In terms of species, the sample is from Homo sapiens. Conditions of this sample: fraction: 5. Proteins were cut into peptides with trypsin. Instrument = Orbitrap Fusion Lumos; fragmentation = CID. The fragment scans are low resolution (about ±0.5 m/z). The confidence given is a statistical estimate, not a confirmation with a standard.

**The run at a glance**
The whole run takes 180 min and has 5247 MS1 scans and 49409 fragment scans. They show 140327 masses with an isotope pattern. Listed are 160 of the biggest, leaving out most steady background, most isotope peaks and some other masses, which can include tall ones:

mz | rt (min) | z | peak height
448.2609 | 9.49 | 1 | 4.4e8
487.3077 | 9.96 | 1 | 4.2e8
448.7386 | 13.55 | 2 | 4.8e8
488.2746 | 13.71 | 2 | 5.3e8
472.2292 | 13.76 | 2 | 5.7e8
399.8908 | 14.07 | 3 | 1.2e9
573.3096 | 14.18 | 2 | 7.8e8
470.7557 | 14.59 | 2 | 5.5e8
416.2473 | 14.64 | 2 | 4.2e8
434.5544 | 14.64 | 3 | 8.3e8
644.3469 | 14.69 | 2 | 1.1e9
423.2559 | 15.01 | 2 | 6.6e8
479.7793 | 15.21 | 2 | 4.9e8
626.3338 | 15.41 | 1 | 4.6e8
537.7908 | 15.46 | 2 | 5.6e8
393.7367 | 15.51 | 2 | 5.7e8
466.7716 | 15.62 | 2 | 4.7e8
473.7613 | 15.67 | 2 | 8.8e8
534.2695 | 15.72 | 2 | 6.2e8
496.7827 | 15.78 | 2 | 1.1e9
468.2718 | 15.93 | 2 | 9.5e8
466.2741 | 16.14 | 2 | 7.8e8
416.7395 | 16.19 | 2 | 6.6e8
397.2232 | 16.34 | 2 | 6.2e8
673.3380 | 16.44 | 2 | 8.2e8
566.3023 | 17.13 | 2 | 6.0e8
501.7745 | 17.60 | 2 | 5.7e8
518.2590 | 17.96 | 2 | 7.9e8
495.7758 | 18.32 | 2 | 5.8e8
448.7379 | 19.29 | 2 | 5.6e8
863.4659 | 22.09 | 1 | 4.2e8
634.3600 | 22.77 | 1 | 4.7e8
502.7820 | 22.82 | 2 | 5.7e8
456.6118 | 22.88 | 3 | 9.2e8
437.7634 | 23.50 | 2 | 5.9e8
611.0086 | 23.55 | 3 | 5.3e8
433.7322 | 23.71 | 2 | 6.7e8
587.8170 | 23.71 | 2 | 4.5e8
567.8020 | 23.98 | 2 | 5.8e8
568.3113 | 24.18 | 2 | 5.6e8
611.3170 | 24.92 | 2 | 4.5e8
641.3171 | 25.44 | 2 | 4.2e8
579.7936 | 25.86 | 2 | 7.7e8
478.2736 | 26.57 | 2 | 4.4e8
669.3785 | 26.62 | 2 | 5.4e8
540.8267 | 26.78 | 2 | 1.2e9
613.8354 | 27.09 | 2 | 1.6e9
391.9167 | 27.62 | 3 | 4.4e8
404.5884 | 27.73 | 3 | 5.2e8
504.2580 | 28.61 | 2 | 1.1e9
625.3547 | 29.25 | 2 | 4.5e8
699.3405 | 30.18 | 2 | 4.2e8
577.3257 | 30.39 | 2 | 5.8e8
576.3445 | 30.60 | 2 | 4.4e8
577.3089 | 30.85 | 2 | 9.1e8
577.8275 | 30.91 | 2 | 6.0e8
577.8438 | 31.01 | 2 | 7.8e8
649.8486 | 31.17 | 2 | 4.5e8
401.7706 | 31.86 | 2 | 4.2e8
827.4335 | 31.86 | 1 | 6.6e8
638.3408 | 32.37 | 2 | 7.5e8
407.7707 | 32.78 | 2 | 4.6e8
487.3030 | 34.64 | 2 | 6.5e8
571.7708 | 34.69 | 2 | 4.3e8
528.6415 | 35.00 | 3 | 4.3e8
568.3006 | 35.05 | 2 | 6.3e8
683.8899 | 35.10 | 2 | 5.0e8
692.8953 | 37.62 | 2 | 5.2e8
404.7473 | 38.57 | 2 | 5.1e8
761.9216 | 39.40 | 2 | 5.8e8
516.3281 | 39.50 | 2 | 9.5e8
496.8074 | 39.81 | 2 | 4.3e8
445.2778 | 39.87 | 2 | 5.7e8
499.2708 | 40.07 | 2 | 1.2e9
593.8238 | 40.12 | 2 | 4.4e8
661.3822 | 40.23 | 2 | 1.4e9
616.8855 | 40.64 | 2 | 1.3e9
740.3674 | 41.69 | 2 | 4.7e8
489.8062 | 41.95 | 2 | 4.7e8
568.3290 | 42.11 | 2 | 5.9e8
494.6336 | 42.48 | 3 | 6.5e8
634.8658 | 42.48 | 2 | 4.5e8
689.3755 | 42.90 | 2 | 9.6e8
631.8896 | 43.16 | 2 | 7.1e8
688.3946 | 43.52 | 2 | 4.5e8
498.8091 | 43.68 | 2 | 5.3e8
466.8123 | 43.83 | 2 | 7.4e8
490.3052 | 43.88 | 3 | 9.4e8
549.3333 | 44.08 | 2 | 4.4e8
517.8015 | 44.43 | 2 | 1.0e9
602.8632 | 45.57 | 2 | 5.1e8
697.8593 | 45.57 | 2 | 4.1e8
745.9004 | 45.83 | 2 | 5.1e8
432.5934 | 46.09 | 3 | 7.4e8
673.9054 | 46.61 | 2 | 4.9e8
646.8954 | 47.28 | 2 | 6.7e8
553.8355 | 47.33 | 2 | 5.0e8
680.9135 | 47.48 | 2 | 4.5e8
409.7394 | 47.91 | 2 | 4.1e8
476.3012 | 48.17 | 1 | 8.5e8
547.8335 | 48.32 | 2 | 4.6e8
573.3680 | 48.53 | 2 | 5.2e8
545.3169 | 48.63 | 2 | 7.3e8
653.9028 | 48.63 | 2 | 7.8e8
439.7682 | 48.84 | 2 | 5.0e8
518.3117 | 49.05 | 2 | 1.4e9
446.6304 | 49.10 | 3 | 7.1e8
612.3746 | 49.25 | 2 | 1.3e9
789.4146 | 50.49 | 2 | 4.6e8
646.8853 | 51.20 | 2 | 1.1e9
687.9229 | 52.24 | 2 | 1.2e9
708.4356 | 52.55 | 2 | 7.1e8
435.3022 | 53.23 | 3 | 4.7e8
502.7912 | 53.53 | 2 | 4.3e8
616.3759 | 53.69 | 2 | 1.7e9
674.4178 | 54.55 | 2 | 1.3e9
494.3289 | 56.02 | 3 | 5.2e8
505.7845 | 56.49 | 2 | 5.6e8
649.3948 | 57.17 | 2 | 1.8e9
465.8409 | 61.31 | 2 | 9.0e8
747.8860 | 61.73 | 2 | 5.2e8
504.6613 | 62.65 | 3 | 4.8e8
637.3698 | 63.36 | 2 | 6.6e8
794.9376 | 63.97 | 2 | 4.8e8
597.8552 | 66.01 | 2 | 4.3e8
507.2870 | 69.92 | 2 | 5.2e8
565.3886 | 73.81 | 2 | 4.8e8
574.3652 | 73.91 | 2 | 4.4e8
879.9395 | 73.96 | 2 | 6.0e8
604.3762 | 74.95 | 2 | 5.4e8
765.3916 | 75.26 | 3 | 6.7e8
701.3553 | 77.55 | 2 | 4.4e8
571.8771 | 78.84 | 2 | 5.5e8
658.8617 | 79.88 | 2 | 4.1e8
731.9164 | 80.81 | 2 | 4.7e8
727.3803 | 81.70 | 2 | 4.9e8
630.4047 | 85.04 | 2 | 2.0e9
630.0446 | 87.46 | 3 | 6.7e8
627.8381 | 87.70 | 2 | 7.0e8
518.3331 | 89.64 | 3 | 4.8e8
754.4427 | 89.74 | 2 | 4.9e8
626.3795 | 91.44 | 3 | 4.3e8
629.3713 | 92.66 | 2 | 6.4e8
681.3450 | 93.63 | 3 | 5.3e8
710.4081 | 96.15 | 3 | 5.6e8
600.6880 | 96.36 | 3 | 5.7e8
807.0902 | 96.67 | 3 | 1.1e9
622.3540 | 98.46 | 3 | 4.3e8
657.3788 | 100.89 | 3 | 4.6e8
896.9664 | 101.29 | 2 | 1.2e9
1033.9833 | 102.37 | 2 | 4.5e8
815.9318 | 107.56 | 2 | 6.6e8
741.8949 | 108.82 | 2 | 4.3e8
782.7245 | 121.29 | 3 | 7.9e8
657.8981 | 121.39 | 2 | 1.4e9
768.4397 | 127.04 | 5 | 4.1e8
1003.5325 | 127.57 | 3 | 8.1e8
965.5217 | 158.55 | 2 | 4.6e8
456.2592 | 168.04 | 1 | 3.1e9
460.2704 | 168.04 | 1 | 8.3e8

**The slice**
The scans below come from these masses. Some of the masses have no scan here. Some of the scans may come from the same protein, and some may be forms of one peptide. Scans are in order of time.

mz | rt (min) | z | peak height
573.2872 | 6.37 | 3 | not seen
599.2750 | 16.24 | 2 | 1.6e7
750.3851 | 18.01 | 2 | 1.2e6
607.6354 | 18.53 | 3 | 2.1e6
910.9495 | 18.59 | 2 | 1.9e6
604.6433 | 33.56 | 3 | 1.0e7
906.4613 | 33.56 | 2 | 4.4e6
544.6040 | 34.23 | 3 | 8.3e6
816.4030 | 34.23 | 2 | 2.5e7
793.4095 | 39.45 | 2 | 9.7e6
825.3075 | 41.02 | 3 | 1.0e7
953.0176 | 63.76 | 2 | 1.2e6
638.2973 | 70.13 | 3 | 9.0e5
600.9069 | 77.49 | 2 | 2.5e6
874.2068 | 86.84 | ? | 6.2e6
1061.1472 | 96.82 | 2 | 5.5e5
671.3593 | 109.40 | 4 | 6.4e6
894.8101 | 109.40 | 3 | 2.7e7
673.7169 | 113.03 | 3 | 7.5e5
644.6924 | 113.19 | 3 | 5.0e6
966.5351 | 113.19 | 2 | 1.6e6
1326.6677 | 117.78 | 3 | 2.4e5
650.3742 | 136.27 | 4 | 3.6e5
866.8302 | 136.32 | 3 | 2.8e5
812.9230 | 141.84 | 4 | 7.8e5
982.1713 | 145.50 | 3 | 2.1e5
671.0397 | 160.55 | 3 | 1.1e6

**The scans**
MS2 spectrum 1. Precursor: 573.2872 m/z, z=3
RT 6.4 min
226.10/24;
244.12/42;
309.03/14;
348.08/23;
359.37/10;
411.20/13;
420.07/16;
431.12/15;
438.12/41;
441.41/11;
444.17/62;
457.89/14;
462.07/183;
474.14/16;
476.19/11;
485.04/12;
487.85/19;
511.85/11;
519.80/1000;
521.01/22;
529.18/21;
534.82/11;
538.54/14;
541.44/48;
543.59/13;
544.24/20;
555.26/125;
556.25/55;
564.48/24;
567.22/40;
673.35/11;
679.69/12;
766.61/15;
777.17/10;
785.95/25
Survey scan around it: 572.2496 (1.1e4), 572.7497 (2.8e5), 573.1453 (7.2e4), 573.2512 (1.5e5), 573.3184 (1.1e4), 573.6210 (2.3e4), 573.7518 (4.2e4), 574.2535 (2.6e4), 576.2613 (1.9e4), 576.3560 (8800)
Fragment ions: no assignments
Ranked matches: unidentified

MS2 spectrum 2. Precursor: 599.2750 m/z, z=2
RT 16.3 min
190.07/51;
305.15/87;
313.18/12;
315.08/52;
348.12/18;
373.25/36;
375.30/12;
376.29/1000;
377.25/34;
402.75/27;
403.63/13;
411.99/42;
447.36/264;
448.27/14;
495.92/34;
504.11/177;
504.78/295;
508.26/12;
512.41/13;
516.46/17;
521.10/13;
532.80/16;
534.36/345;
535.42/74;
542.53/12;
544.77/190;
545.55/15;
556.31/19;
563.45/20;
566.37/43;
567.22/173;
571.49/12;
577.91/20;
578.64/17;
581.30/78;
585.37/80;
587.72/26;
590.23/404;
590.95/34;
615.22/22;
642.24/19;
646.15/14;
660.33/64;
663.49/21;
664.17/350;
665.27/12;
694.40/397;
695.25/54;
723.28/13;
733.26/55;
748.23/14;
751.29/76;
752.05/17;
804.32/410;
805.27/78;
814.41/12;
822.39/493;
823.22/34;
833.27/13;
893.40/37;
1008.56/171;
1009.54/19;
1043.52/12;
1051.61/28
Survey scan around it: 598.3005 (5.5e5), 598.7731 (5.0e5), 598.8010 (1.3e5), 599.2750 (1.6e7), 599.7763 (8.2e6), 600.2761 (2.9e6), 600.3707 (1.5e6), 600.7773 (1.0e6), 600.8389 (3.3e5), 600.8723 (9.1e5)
Fragment ions: 376.29 (y1), 447.36 (y2), 534.36 (y3), 694.40 (y4), 822.39 (y5), 893.40 (y6), 1008.56 (y7), 504.78 (y7^2+), 190.07 (b1), 305.15 (b2), 504.11 (b4), 664.17 (b5), 751.29 (b6), 733.26 (b6-18), 804.32 (b7-18), 590.23 (precursor-18^2+), 377.25 (y1 iso1), 448.27 (y2 iso1), 535.42 (y3 iso1), 665.27 (b5 iso1), 695.25 (y4 iso1), 823.22 (y5 iso1), 1009.54 (y7 iso1)
Ranked matches:
1) [+42.0106]-M[+15.9949]DAQC[+57.0215]SAK[+229.1629], 99%
From: Choline-phosphate cytidylyltransferase A (PCYT1A, P49585)

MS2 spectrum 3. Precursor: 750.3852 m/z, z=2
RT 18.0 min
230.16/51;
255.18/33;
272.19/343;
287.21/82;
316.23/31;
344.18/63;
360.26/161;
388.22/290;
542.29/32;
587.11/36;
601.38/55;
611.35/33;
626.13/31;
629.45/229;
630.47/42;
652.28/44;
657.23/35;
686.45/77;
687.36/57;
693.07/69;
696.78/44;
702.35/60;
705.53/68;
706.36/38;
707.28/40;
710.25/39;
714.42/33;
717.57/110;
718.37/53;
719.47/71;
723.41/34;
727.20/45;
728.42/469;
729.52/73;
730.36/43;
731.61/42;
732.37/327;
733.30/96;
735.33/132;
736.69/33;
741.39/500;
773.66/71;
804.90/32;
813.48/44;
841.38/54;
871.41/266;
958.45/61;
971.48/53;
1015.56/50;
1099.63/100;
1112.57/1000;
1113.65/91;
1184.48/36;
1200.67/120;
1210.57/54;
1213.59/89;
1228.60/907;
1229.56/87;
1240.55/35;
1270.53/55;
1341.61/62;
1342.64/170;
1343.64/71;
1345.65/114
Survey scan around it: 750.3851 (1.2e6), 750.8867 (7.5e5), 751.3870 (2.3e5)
Fragment ions: 272.19 (y2), 344.18 (y6^2+), 871.41 (y8), 958.45 (y9), 1015.56 (y10), 1112.57 (y11), 1213.59 (y12), 287.21 (b1), 388.22 (b2), 542.29 (b4), 629.45 (b5), 813.48 (b7), 971.48 (b9), 1099.63 (b10), 1228.60 (b11), 255.18 (y2-17), 611.35 (b5-18), 1210.57 (b11-18), 360.26 (a2), 601.38 (a5), 1200.67 (a11), 741.39 (precursor-18^2+), 1113.65 (y11 iso1), 1229.56 (b11 iso1)
Ranked matches:
1) [+229.1629]-GTPGSPSGTQEPR, 99%
From: snRNA-activating protein complex subunit 4 (SNAPC4, Q5SXM2)

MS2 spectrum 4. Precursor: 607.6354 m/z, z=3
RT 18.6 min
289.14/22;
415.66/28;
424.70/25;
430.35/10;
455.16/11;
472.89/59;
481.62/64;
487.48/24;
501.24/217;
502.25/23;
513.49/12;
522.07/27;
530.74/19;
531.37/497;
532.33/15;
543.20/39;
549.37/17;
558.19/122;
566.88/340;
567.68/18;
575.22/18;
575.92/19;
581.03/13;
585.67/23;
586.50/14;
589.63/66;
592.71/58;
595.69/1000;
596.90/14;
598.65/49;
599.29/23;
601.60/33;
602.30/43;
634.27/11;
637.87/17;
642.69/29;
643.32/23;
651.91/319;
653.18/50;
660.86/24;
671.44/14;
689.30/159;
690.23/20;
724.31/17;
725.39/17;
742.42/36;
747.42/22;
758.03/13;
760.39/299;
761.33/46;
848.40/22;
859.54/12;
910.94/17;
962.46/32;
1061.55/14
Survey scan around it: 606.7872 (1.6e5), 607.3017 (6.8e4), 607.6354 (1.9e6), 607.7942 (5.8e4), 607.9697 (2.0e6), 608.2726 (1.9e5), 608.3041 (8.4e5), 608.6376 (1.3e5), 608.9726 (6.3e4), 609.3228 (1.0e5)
Fragment ions: 289.14 (y2), 501.24 (y4), 602.30 (y5), 689.30 (y6), 760.39 (y7), 487.48 (y9^2+), 747.42 (b6), 848.40 (b7), 962.46 (b8), 1061.55 (b9), 531.37 (b9^2+), 566.88 (b10^2+), 660.86 (b12^2+), 742.42 (y7-18), 472.89 (b8-18^2+), 651.91 (b12-18^2+), 558.19 (b10-18^2+ or b10-17^2+), 502.25 (y4 iso1), 690.23 (y6 iso1), 761.33 (y7 iso1)
Ranked matches:
1) [+229.1629]-QSSGSATNVASTPDNR, 99%
From: CLIP-associating protein 1 (CLASP1, Q7Z460)

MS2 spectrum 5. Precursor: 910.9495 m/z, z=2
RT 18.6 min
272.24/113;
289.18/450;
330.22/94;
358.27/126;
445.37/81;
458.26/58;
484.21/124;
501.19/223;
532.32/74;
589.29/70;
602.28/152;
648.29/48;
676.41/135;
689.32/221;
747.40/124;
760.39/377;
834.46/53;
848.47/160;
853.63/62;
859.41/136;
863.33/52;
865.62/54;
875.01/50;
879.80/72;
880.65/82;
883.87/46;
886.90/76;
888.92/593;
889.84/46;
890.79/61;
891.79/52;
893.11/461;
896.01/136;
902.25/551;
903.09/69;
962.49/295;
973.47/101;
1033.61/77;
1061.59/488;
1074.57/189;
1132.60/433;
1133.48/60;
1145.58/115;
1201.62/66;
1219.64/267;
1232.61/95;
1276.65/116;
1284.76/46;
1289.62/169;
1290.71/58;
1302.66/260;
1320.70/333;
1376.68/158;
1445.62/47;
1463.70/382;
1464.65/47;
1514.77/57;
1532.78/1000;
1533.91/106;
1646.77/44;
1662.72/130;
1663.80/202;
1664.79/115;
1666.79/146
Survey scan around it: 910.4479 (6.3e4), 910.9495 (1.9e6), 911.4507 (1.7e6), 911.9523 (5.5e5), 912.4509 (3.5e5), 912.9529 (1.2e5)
Same neutral mass as scan 4, at another charge and at about the same time. Recurring here: that scan's b7, b8, b9, y2, y4, y5, y6 and y7.
Fragment ions: 289.18 (y2), 501.19 (y4), 602.28 (y5), 689.32 (y6), 760.39 (y7), 859.41 (y8), 973.47 (y9), 1074.57 (y10), 1145.58 (y11), 1232.61 (y12), 1289.62 (y13), 1376.68 (y14), 1463.70 (y15), 358.27 (b1), 445.37 (b2), 532.32 (b3), 589.29 (b4), 676.41 (b5), 747.40 (b6), 848.47 (b7), 962.49 (b8), 1061.59 (b9), 1132.60 (b10), 1219.64 (b11), 1320.70 (b12), 1532.78 (b14), 1646.77 (b15), 272.24 (y2-17), 484.21 (y4-17), 1445.62 (y15-18), 1201.62 (b11-18), 1302.66 (b12-18), 1514.77 (b14-18), 330.22 (a1), 648.29 (a5), 1033.61 (a9), 902.25 (precursor-18^2+), 1133.48 (b10 iso1), 1290.71 (y13 iso1), 1464.65 (y15 iso1), 1533.91 (b14 iso1)
Ranked matches:
1) [+229.1629]-QSSGSATNVASTPDNR, 99%
From: CLIP-associating protein 1 (CLASP1, Q7Z460)

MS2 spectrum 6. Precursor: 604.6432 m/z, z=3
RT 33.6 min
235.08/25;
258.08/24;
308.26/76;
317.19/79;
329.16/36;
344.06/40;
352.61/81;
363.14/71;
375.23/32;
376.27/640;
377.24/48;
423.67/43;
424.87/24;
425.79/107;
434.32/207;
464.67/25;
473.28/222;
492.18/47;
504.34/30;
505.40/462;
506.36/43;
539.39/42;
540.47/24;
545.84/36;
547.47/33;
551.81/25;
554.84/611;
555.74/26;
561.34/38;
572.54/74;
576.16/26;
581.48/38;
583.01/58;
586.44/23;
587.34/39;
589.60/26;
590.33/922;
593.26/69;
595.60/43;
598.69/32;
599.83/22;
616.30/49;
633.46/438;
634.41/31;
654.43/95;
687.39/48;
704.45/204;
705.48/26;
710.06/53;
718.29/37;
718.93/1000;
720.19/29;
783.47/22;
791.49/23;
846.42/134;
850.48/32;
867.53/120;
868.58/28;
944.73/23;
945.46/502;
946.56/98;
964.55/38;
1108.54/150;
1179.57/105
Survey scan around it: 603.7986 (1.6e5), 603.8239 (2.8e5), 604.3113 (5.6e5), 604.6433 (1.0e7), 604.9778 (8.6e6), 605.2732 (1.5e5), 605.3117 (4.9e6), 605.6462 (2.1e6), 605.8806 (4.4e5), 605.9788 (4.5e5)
Fragment ions: 376.27 (y1), 505.40 (y2), 633.46 (y3), 317.19 (y3^2+), 704.45 (y4), 352.61 (y4^2+), 867.53 (y5), 434.32 (y5^2+), 846.42 (b6), 945.46 (b7), 473.28 (b7^2+), 1108.54 (b8), 554.84 (b8^2+), 1179.57 (b9), 590.33 (b9^2+), 654.43 (b10^2+), 718.93 (b11^2+), 687.39 (y4-17), 850.48 (y5-17), 545.84 (b8-18^2+), 377.24 (y1 iso1), 506.36 (y2 iso1), 634.41 (y3 iso1), 705.48 (y4 iso1), 868.58 (y5 iso1), 946.56 (b7 iso1)
Ranked matches:
1) [+229.1629]-GDQNSDVYAQEK[+229.1629], 99%
From: Farnesyl pyrophosphate synthase (FDPS, P14324)

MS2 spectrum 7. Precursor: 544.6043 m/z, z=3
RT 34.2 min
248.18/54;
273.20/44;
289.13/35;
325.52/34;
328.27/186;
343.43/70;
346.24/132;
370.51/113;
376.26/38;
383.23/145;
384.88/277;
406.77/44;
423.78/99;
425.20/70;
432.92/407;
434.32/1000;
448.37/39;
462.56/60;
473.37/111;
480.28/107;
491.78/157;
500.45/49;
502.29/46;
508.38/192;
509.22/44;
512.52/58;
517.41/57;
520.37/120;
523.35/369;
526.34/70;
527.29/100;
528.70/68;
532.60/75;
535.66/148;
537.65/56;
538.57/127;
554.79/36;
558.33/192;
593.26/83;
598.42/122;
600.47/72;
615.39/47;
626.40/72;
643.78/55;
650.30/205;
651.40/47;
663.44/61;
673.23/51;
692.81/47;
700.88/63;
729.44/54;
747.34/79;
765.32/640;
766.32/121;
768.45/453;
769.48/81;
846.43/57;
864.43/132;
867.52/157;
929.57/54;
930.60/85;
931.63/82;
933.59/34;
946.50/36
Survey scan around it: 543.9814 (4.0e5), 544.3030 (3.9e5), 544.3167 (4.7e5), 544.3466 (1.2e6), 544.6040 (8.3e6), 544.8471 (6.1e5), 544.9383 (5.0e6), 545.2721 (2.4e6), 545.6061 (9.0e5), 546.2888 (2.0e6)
Fragment ions: 289.13 (y3), 346.24 (y4), 593.26 (y6), 650.30 (y7), 765.32 (y8), 383.23 (y8^2+), 864.43 (y9), 432.92 (y9^2+), 558.33 (b3), 768.45 (b5), 384.88 (b5^2+), 867.52 (b6), 434.32 (b6^2+), 491.78 (b7^2+), 520.37 (b8^2+), 600.47 (b9^2+), 700.88 (b12^2+), 729.44 (b13^2+), 747.34 (y8-18), 423.78 (y9-18^2+), 480.28 (y10-18^2+), 273.20 (a1), 328.27 (y4-18 or b4^2+), 651.40 (y7 iso1), 766.32 (y8 iso1), 769.48 (b5 iso1)
Ranked matches:
1) [+229.1629]-AQEPLVDGC[+57.0215]SGGGR, 99%
From: Endoplasmic reticulum metallopeptidase 1 (ERMP1, Q7Z2K6)

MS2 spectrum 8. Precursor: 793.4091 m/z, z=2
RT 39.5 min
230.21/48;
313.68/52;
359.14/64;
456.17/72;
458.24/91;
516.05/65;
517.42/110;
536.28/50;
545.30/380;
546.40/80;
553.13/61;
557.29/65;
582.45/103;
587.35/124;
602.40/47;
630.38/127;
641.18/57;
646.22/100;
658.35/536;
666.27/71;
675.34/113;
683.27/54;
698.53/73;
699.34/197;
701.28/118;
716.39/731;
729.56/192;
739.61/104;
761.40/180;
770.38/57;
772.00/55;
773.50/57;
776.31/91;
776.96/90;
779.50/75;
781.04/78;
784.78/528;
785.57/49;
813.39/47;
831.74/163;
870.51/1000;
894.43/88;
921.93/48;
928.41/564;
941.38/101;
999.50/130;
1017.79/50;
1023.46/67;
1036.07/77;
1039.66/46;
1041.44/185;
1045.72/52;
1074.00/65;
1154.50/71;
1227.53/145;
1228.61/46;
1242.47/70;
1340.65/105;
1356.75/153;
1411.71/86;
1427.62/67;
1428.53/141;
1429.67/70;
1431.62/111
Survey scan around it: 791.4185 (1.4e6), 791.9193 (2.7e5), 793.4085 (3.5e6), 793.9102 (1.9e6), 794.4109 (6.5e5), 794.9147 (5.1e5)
Fragment ions: 587.35 (y5), 716.39 (y6), 928.41 (y8), 1041.44 (y9), 1242.47 (y11), 458.24 (b2), 545.30 (b3), 658.35 (b4), 870.51 (b6), 999.50 (b7), 1227.53 (b9), 1340.65 (b10), 1411.71 (b11), 699.34 (y6-17), 813.39 (y7-18), 1023.46 (y9-18), 517.42 (a3), 630.38 (a4), 784.78 (precursor-18^2+), 546.40 (b3 iso1), 1228.61 (b9 iso1)
Ranked matches:
1) [+229.1629]-NNSLPDENNIAR, 99%
From: Ecotropic viral integration site 5 protein homolog (EVI5, O60447)

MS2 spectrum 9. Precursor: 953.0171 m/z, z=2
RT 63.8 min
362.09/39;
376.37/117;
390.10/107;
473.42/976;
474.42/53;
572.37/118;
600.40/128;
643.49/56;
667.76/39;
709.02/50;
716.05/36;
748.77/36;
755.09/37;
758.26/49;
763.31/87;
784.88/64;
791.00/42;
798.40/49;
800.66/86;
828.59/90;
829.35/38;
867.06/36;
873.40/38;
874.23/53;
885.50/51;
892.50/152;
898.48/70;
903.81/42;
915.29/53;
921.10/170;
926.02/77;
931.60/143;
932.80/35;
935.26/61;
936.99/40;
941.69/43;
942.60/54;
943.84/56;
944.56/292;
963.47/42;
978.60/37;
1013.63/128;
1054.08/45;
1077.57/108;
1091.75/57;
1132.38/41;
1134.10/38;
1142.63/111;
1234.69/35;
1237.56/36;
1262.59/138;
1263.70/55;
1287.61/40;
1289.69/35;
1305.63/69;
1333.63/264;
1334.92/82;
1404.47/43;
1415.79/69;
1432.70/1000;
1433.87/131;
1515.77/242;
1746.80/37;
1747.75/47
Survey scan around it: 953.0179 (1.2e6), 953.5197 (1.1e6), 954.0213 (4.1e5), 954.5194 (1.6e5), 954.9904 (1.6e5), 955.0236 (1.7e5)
Fragment ions: 376.37 (y1), 473.42 (y2), 643.49 (y4), 828.59 (y6), 942.60 (y7), 1013.63 (y8), 1142.63 (y9), 1515.77 (y12), 390.10 (b1), 600.40 (b3), 763.31 (b4), 892.50 (b5), 963.47 (b6), 1077.57 (b7), 1262.59 (b9), 1333.63 (b10), 1432.70 (b11), 1287.61 (y10-18), 1415.79 (b11-17), 362.09 (a1), 1234.69 (a9), 572.37 (y3 or a3), 474.42 (y2 iso1), 1263.70 (b9 iso1), 1433.87 (b11 iso1)
Ranked matches:
1) [+229.1629]-C[+57.0215]PLYEANGQAVPK[+229.1629], 99%
From: Lysine-specific histone demethylase 1A (KDM1A, O60341)

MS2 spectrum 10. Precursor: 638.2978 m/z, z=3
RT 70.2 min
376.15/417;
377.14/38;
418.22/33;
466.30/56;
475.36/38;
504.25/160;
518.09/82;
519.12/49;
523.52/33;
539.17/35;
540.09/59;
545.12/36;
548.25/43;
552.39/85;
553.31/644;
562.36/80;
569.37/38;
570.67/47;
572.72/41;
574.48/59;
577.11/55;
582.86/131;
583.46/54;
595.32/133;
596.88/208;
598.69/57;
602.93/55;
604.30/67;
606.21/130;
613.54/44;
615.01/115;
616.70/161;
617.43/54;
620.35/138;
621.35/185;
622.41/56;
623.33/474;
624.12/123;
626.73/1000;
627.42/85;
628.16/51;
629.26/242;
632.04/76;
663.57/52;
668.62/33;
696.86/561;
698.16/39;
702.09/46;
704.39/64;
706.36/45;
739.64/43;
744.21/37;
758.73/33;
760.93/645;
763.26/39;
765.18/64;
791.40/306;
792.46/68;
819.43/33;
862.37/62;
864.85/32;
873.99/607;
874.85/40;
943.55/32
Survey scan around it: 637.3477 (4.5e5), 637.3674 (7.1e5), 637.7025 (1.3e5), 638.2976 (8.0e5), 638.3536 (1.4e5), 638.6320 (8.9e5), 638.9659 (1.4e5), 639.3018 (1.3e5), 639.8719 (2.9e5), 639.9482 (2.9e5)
Fragment ions: no assignments
Ranked matches: unassigned

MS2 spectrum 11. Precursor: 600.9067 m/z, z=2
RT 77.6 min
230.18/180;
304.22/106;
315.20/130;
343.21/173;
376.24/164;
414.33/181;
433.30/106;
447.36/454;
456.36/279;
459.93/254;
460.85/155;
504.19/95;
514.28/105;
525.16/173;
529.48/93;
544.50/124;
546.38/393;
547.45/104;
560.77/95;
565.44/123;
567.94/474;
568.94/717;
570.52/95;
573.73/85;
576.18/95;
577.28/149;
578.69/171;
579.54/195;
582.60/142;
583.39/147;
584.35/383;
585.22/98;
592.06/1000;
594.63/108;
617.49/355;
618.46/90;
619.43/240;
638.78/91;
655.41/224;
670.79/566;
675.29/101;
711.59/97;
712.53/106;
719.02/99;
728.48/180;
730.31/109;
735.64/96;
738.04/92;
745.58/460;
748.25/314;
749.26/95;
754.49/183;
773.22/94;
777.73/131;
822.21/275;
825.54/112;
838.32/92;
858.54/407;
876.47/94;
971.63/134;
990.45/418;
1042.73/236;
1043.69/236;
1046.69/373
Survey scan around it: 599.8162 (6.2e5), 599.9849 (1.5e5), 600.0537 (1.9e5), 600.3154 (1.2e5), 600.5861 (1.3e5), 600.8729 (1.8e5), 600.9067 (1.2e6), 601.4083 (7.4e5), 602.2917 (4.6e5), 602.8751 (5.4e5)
Fragment ions: 376.24 (y1), 447.36 (y2), 546.38 (y3), 617.49 (y4), 745.58 (y5), 858.54 (y6), 343.21 (b1), 456.36 (b2), 584.35 (b3), 655.41 (b4), 754.49 (b5), 825.54 (b6), 728.48 (y5-17), 315.20 (a1), 592.06 (precursor-18^2+), 547.45 (y3 iso1), 585.22 (b3 iso1), 618.46 (y4 iso1)
Ranked matches:
1) [+229.1629]-LLQAVAK[+229.1629], 99%
From: snRNA-activating protein complex subunit 4 (SNAPC4, Q5SXM2)

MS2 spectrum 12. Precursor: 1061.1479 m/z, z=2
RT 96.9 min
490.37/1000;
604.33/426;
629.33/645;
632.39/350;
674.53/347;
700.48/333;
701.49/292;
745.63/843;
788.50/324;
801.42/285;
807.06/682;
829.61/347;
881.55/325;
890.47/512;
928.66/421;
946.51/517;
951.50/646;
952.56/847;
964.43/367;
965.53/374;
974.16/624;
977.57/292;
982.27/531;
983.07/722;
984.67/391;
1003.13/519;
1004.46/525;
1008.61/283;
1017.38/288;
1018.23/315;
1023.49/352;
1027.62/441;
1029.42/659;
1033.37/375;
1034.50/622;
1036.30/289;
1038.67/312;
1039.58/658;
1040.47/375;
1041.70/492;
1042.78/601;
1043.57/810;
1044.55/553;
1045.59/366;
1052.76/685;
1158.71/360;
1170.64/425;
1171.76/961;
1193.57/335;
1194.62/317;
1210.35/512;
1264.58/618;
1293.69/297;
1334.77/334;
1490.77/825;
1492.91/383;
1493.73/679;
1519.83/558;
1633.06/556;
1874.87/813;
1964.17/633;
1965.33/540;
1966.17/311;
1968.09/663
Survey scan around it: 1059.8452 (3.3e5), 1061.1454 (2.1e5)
Fragment ions: 490.37 (y3), 674.53 (y5), 788.50 (y6), 951.50 (y7), 1193.57 (y9), 700.48 (b2), 829.61 (b3), 928.66 (b4), 1041.70 (b5), 1170.64 (b6), 801.42 (a3), 1194.62 (y9 iso1)
Ranked matches:
1) [+229.1629]-LK[+229.1629]EVLEYNAIGGK[+229.1629], 99%
From: Farnesyl pyrophosphate synthase (FDPS, P14324)

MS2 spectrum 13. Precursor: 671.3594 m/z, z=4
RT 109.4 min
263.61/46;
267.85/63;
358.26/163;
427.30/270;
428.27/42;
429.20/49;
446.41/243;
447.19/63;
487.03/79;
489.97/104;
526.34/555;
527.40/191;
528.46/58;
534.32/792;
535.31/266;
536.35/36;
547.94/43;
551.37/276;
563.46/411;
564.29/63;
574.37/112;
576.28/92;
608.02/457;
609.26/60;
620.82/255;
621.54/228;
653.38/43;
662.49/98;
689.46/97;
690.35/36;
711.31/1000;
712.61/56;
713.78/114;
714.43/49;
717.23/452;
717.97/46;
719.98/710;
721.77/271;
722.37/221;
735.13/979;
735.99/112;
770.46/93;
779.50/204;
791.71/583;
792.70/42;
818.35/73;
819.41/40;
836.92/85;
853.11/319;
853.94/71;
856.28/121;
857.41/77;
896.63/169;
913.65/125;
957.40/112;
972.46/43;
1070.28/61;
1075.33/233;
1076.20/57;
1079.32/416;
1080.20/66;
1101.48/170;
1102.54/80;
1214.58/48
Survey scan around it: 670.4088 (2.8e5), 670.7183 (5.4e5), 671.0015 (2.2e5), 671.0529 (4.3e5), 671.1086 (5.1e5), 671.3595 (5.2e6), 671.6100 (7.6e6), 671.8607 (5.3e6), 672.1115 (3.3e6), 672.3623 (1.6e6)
Fragment ions: 534.32 (y4), 267.85 (y4^2+), 446.41 (y5^2+), 489.97 (y6^2+), 563.46 (y7^2+), 620.82 (y8^2+), 735.13 (y10^2+), 791.71 (y11^2+), 856.28 (y12^2+), 913.65 (y13^2+), 957.40 (y14^2+), 1079.32 (y16^2+), 719.98 (y16^3+), 358.26 (b1), 526.34 (b3), 770.46 (b5), 972.46 (b7), 1101.48 (b8), 551.37 (b8^2+), 1214.58 (b9), 608.02 (b9^2+), 721.77 (b11^2+), 779.50 (b12^2+), 853.11 (b13^2+), 896.63 (b14^2+), 1075.33 (b15^2+), 427.30 (a2), 527.40 (b3 iso1), 535.31 (y4 iso1), 1102.54 (b8 iso1)
Ranked matches:
1) [+229.1629]-QPAPFSDEIEVDFSK[+229.1629]PYVR, 99%
From: Choline-phosphate cytidylyltransferase A (PCYT1A, P49585)

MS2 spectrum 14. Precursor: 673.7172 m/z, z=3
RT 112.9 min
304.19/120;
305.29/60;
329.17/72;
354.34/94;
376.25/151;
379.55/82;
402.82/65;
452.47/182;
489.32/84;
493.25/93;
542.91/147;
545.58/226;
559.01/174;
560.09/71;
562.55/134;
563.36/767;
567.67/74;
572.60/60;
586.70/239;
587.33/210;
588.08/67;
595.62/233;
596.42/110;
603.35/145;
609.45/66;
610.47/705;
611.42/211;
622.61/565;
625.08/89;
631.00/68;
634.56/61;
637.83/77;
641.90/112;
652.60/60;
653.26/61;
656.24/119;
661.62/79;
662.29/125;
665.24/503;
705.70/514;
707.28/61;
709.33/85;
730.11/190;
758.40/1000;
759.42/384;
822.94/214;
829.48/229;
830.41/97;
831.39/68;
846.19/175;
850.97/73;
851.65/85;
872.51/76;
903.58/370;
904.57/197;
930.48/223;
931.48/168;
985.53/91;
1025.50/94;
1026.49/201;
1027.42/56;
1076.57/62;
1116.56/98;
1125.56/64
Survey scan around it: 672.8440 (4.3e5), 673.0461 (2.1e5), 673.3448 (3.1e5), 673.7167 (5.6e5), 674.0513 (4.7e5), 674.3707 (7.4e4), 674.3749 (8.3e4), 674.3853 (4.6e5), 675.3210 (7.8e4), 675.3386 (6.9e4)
Fragment ions: 758.40 (y6), 829.48 (y7), 930.48 (y8), 1116.56 (y9), 559.01 (y9^2+), 705.70 (y12^2+), 846.19 (y15^2+), 329.17 (b1), 610.47 (b4), 903.58 (b7), 452.47 (b7^2+), 545.58 (b8^2+), 622.61 (b10-18^2+), 611.42 (b4 iso1), 759.42 (y6 iso1), 830.41 (y7 iso1), 904.57 (b7 iso1), 931.48 (y8 iso1)
Ranked matches:
1) [+229.1629]-VPLAPPVWTAPTFTHR, 99%
From: TATA box-binding protein-associated factor RNA polymerase I subunit C (TAF1C, Q15572)

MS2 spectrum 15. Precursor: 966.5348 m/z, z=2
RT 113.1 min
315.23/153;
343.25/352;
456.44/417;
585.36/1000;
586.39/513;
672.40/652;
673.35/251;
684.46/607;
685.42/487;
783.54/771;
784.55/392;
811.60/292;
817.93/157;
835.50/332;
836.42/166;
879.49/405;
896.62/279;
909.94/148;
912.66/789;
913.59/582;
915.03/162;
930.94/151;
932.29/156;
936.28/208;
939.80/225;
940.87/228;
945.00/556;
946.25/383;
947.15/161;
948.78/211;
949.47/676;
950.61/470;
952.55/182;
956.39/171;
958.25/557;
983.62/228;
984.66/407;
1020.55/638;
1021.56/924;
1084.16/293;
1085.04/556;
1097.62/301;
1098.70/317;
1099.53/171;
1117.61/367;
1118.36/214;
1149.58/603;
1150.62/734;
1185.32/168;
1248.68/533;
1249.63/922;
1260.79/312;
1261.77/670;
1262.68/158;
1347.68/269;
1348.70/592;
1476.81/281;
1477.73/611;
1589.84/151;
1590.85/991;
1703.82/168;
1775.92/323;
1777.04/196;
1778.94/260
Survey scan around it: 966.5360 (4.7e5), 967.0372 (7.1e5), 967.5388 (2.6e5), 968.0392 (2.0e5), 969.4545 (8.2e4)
Fragment ions: 672.40 (y6), 835.50 (y7), 949.47 (y8), 1020.55 (y9), 1149.58 (y10), 1248.68 (y11), 1347.68 (y12), 1476.81 (y13), 1589.84 (y14), 343.25 (b1), 456.44 (b2), 585.36 (b3), 684.46 (b4), 783.54 (b5), 912.66 (b6), 983.62 (b7), 1097.62 (b8), 1260.79 (b9), 315.23 (a1), 586.39 (b3 iso1), 673.35 (y6 iso1), 784.55 (b5 iso1), 836.42 (y7 iso1), 913.59 (b6 iso1), 950.61 (y8 iso1)
Ranked matches:
1) [+229.1629]-IIEVVEANYPETLGR, 99%
From: SEC14-like protein 1 (SEC14L1, Q92503)

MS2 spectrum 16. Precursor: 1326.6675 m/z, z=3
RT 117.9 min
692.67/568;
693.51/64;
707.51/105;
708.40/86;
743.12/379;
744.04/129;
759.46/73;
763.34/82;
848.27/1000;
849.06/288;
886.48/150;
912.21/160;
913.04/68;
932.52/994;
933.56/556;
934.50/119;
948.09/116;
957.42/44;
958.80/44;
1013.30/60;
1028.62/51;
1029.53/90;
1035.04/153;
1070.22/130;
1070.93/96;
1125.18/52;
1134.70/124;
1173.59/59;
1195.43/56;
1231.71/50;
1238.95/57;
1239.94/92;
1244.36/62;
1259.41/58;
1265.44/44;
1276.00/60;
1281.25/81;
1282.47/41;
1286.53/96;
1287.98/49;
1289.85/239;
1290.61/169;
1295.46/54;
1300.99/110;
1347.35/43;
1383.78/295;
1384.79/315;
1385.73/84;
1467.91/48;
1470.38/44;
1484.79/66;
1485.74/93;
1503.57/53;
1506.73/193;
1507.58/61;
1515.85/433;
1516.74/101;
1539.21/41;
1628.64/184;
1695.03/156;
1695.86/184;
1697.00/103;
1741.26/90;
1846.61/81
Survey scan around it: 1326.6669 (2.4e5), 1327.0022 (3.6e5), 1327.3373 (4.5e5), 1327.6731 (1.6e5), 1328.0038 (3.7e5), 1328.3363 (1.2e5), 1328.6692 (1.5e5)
Fragment ions: 707.51 (y6), 932.52 (y9), 1383.78 (y14), 692.67 (y14^2+), 1484.79 (y15), 743.12 (y15^2+), 1695.03 (y17), 848.27 (y17^2+), 912.21 (y18^2+), 886.48 (b6), 957.42 (b7), 1467.91 (y15-17), 759.46 (a5), 1231.71 (a11), 933.56 (y9 iso1), 1384.79 (y14 iso1), 1695.86 (y17 iso1)
Ranked matches:
1) [+229.1629]-GSYSYVAAGSSGNDYDLM[+15.9949]AQPITPGPSIPGAPQPIPR picked at isotope +1, 75%
2) [+229.1629]-GSYSYVAAGSSGN[+0.9840]DYDLM[+15.9949]AQPITPGPSIPGAPQPIPR, 10%
From: Lysine-specific histone demethylase 1A (KDM1A, O60341)

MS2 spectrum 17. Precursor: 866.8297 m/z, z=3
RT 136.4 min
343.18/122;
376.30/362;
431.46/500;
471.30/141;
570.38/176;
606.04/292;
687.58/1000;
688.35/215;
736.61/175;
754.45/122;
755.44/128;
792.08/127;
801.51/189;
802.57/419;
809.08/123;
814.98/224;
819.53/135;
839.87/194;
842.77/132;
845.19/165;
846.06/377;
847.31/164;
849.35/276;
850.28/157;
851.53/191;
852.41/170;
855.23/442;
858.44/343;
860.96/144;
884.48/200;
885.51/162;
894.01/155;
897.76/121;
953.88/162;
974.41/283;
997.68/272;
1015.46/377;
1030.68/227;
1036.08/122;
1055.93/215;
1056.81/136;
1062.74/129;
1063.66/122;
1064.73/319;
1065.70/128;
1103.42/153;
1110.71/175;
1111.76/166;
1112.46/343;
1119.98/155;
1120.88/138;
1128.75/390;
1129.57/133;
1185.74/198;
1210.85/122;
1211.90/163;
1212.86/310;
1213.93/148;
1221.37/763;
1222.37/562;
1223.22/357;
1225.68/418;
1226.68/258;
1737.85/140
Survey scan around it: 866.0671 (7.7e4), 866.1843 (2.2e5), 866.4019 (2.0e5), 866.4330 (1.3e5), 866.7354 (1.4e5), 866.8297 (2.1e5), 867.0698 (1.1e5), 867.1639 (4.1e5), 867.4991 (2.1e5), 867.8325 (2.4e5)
Fragment ions: 376.30 (y1), 431.46 (y3^2+), 1210.85 (y6), 606.04 (y6^2+), 687.58 (y7^2+), 801.51 (y9^2+), 858.44 (y10^2+), 1015.46 (y13^2+), 1064.73 (y14^2+), 1128.75 (y15^2+), 343.18 (b1), 471.30 (b2), 570.38 (b3), 755.44 (b5), 884.48 (b6), 997.68 (b7), 1110.71 (b8), 1225.68 (b9), 1737.85 (b13), 1112.46 (b15^2+), 1226.68 (b9 iso1)
Ranked matches:
1) [+229.1629]-LQVGQELIDYFSDK[+229.1629]QK[+229.1629], 99%
From: CLIP-associating protein 1 (CLASP1, Q7Z460)

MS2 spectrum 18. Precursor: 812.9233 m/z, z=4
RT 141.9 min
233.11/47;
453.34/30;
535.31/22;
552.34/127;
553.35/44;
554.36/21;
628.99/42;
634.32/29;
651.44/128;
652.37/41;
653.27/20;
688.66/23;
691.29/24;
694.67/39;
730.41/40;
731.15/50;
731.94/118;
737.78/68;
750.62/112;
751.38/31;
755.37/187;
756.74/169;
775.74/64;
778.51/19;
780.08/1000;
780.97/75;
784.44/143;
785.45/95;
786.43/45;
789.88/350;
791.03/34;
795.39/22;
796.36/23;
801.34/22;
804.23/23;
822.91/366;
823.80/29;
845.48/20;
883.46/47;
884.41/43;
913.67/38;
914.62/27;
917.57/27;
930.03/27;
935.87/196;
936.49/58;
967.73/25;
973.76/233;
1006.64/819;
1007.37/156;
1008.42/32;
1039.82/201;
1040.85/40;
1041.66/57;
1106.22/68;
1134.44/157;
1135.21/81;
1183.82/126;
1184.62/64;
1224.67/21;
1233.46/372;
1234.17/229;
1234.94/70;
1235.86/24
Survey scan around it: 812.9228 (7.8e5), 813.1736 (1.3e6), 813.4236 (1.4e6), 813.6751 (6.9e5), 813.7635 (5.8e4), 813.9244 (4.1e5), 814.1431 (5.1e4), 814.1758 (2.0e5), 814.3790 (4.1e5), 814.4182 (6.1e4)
Fragment ions: no assignments
Ranked matches: unidentified

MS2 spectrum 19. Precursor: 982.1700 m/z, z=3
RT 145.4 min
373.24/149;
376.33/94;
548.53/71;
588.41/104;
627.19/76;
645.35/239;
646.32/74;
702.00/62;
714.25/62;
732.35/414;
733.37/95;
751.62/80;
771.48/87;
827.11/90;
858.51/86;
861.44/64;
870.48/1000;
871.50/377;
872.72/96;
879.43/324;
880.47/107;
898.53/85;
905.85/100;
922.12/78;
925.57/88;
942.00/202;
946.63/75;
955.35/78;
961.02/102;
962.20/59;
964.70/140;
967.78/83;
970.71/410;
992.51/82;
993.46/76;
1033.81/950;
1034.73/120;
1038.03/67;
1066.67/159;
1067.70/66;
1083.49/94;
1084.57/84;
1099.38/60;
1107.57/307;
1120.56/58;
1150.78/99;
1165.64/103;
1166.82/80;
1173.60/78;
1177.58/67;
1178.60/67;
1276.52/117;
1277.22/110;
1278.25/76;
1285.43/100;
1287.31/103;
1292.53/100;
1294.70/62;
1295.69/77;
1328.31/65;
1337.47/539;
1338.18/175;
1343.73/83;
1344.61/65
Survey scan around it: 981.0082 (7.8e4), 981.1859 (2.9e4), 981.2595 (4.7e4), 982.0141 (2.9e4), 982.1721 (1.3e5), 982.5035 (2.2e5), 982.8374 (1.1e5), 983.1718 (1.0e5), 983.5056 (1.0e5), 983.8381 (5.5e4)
Fragment ions: 373.24 (y3), 588.41 (y5), 645.35 (y6), 732.35 (y7), 879.43 (y8), 992.51 (y9), 1120.56 (y10), 1177.58 (y11), 1292.53 (y12), 1038.03 (y19^2+), 771.48 (b6), 870.48 (b7), 1066.67 (b9), 1165.64 (b10), 1294.70 (b11), 827.11 (b14^2+), 1033.81 (b18^2+), 1107.57 (b19^2+), 1150.78 (b20^2+), 1337.47 (b24^2+), 861.44 (y8-18), 1328.31 (b24-18^2+), 646.32 (y6 iso1), 733.37 (y7 iso1), 871.50 (b7 iso1), 880.47 (y8 iso1), 1067.70 (b9 iso1), 1166.82 (b10 iso1)
Ranked matches:
1) [+229.1629]-GEGQGLVPVVEC[+57.0215]VVDGQLFSGSQTPR, 99%
From: Ataxin-1-like (ATXN1L, P0C7T5)

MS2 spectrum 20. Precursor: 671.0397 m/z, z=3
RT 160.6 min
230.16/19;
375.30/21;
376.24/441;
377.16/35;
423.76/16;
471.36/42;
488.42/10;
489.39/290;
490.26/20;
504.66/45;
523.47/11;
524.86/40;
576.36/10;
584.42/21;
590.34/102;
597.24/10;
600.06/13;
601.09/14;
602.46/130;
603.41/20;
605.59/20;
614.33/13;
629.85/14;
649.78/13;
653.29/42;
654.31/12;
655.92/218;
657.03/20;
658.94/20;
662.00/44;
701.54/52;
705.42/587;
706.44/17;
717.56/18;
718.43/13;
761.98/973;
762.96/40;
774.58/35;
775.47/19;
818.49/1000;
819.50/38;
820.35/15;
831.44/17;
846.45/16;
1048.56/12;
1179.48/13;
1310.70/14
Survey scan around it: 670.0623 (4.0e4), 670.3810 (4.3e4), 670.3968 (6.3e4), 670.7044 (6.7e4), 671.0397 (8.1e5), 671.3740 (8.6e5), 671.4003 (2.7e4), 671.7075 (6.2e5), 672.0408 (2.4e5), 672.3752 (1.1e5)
Fragment ions: 376.24 (y1), 489.39 (y2), 602.46 (y3), 701.54 (y4), 1048.56 (b8), 524.86 (b8^2+), 590.34 (b9^2+), 655.92 (b10^2+), 705.42 (b11^2+), 761.98 (b12^2+), 818.49 (b13^2+), 471.36 (y2-18), 584.42 (y3-18), 377.16 (y1 iso1), 490.26 (y2 iso1), 603.41 (y3 iso1)
Ranked matches:
1) [+229.1629]-DLAM[+15.9949]VASDMMVLLK[+229.1629], 99%
From: Retinoid-inducible serine carboxypeptidase (SCPEP1, Q9HB40)

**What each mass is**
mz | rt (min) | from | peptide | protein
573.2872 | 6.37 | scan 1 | unknown | -
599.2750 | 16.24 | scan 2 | [+42.0106]-M[+15.9949]DAQC[+57.0215]SAK[+229.1629] | PCYT1A
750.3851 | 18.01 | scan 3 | [+229.1629]-GTPGSPSGTQEPR | SNAPC4
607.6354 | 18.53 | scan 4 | [+229.1629]-QSSGSATNVASTPDNR | CLASP1
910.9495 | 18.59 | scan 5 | [+229.1629]-QSSGSATNVASTPDNR | CLASP1
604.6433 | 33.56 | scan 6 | [+229.1629]-GDQNSDVYAQEK[+229.1629] | FDPS
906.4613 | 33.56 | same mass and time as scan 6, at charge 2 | [+229.1629]-GDQNSDVYAQEK[+229.1629] | FDPS
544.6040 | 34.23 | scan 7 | [+229.1629]-AQEPLVDGC[+57.0215]SGGGR | ERMP1
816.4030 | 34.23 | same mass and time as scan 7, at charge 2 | [+229.1629]-AQEPLVDGC[+57.0215]SGGGR | ERMP1
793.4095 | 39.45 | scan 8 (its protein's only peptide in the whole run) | [+229.1629]-NNSLPDENNIAR | EVI5 (rests on one peptide)
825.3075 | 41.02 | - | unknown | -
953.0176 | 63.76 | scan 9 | [+229.1629]-C[+57.0215]PLYEANGQAVPK[+229.1629] | KDM1A
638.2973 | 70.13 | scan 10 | unknown | -
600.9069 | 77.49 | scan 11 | [+229.1629]-LLQAVAK[+229.1629] | SNAPC4
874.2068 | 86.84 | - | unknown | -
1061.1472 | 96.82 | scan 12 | [+229.1629]-LK[+229.1629]EVLEYNAIGGK[+229.1629] | FDPS
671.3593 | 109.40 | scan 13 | [+229.1629]-QPAPFSDEIEVDFSK[+229.1629]PYVR | PCYT1A
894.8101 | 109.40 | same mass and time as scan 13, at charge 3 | [+229.1629]-QPAPFSDEIEVDFSK[+229.1629]PYVR | PCYT1A
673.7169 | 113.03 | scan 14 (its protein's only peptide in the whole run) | [+229.1629]-VPLAPPVWTAPTFTHR | TAF1C (rests on one peptide)
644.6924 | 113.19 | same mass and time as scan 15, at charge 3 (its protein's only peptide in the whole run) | [+229.1629]-IIEVVEANYPETLGR | SEC14L1 (rests on one peptide)
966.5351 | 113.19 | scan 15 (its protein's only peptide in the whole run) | [+229.1629]-IIEVVEANYPETLGR | SEC14L1 (rests on one peptide)
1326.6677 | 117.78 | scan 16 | [+229.1629]-GSYSYVAAGSSGNDYDLM[+15.9949]AQPITPGPSIPGAPQPIPR picked at isotope +1 (uncertain) | KDM1A
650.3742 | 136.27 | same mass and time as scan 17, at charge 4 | [+229.1629]-LQVGQELIDYFSDK[+229.1629]QK[+229.1629] | CLASP1
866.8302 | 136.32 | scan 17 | [+229.1629]-LQVGQELIDYFSDK[+229.1629]QK[+229.1629] | CLASP1
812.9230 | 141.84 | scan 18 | unknown | -
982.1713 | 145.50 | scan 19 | [+229.1629]-GEGQGLVPVVEC[+57.0215]VVDGQLFSGSQTPR | ATXN1L
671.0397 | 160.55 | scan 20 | [+229.1629]-DLAM[+15.9949]VASDMMVLLK[+229.1629] | SCPEP1

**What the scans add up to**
- Scans 2 and 13: 2 peptides of Choline-phosphate cytidylyltransferase A (PCYT1A, P49585). These scans cover residues 1-8 and 43-61 of its 367 residues.
- Scans 3 and 11: 2 peptides of snRNA-activating protein complex subunit 4 (SNAPC4, Q5SXM2). These scans cover residues 412-418 and 1220-1232 of its 1469 residues.
- Scans 4, 5 and 17: 2 peptides of CLIP-associating protein 1 (CLASP1, Q7Z460). These scans cover residues 21-36 and 645-660 of its 1538 residues.
- Scans 6 and 12: 2 peptides of Farnesyl pyrophosphate synthase (FDPS, P14324). These scans cover residues 69-80 and 111-123 of its 419 residues.
- Scans 9 and 16: 2 peptides of Lysine-specific histone demethylase 1A (KDM1A, O60341). These scans cover residues 360-372 and 759-795 of its 852 residues.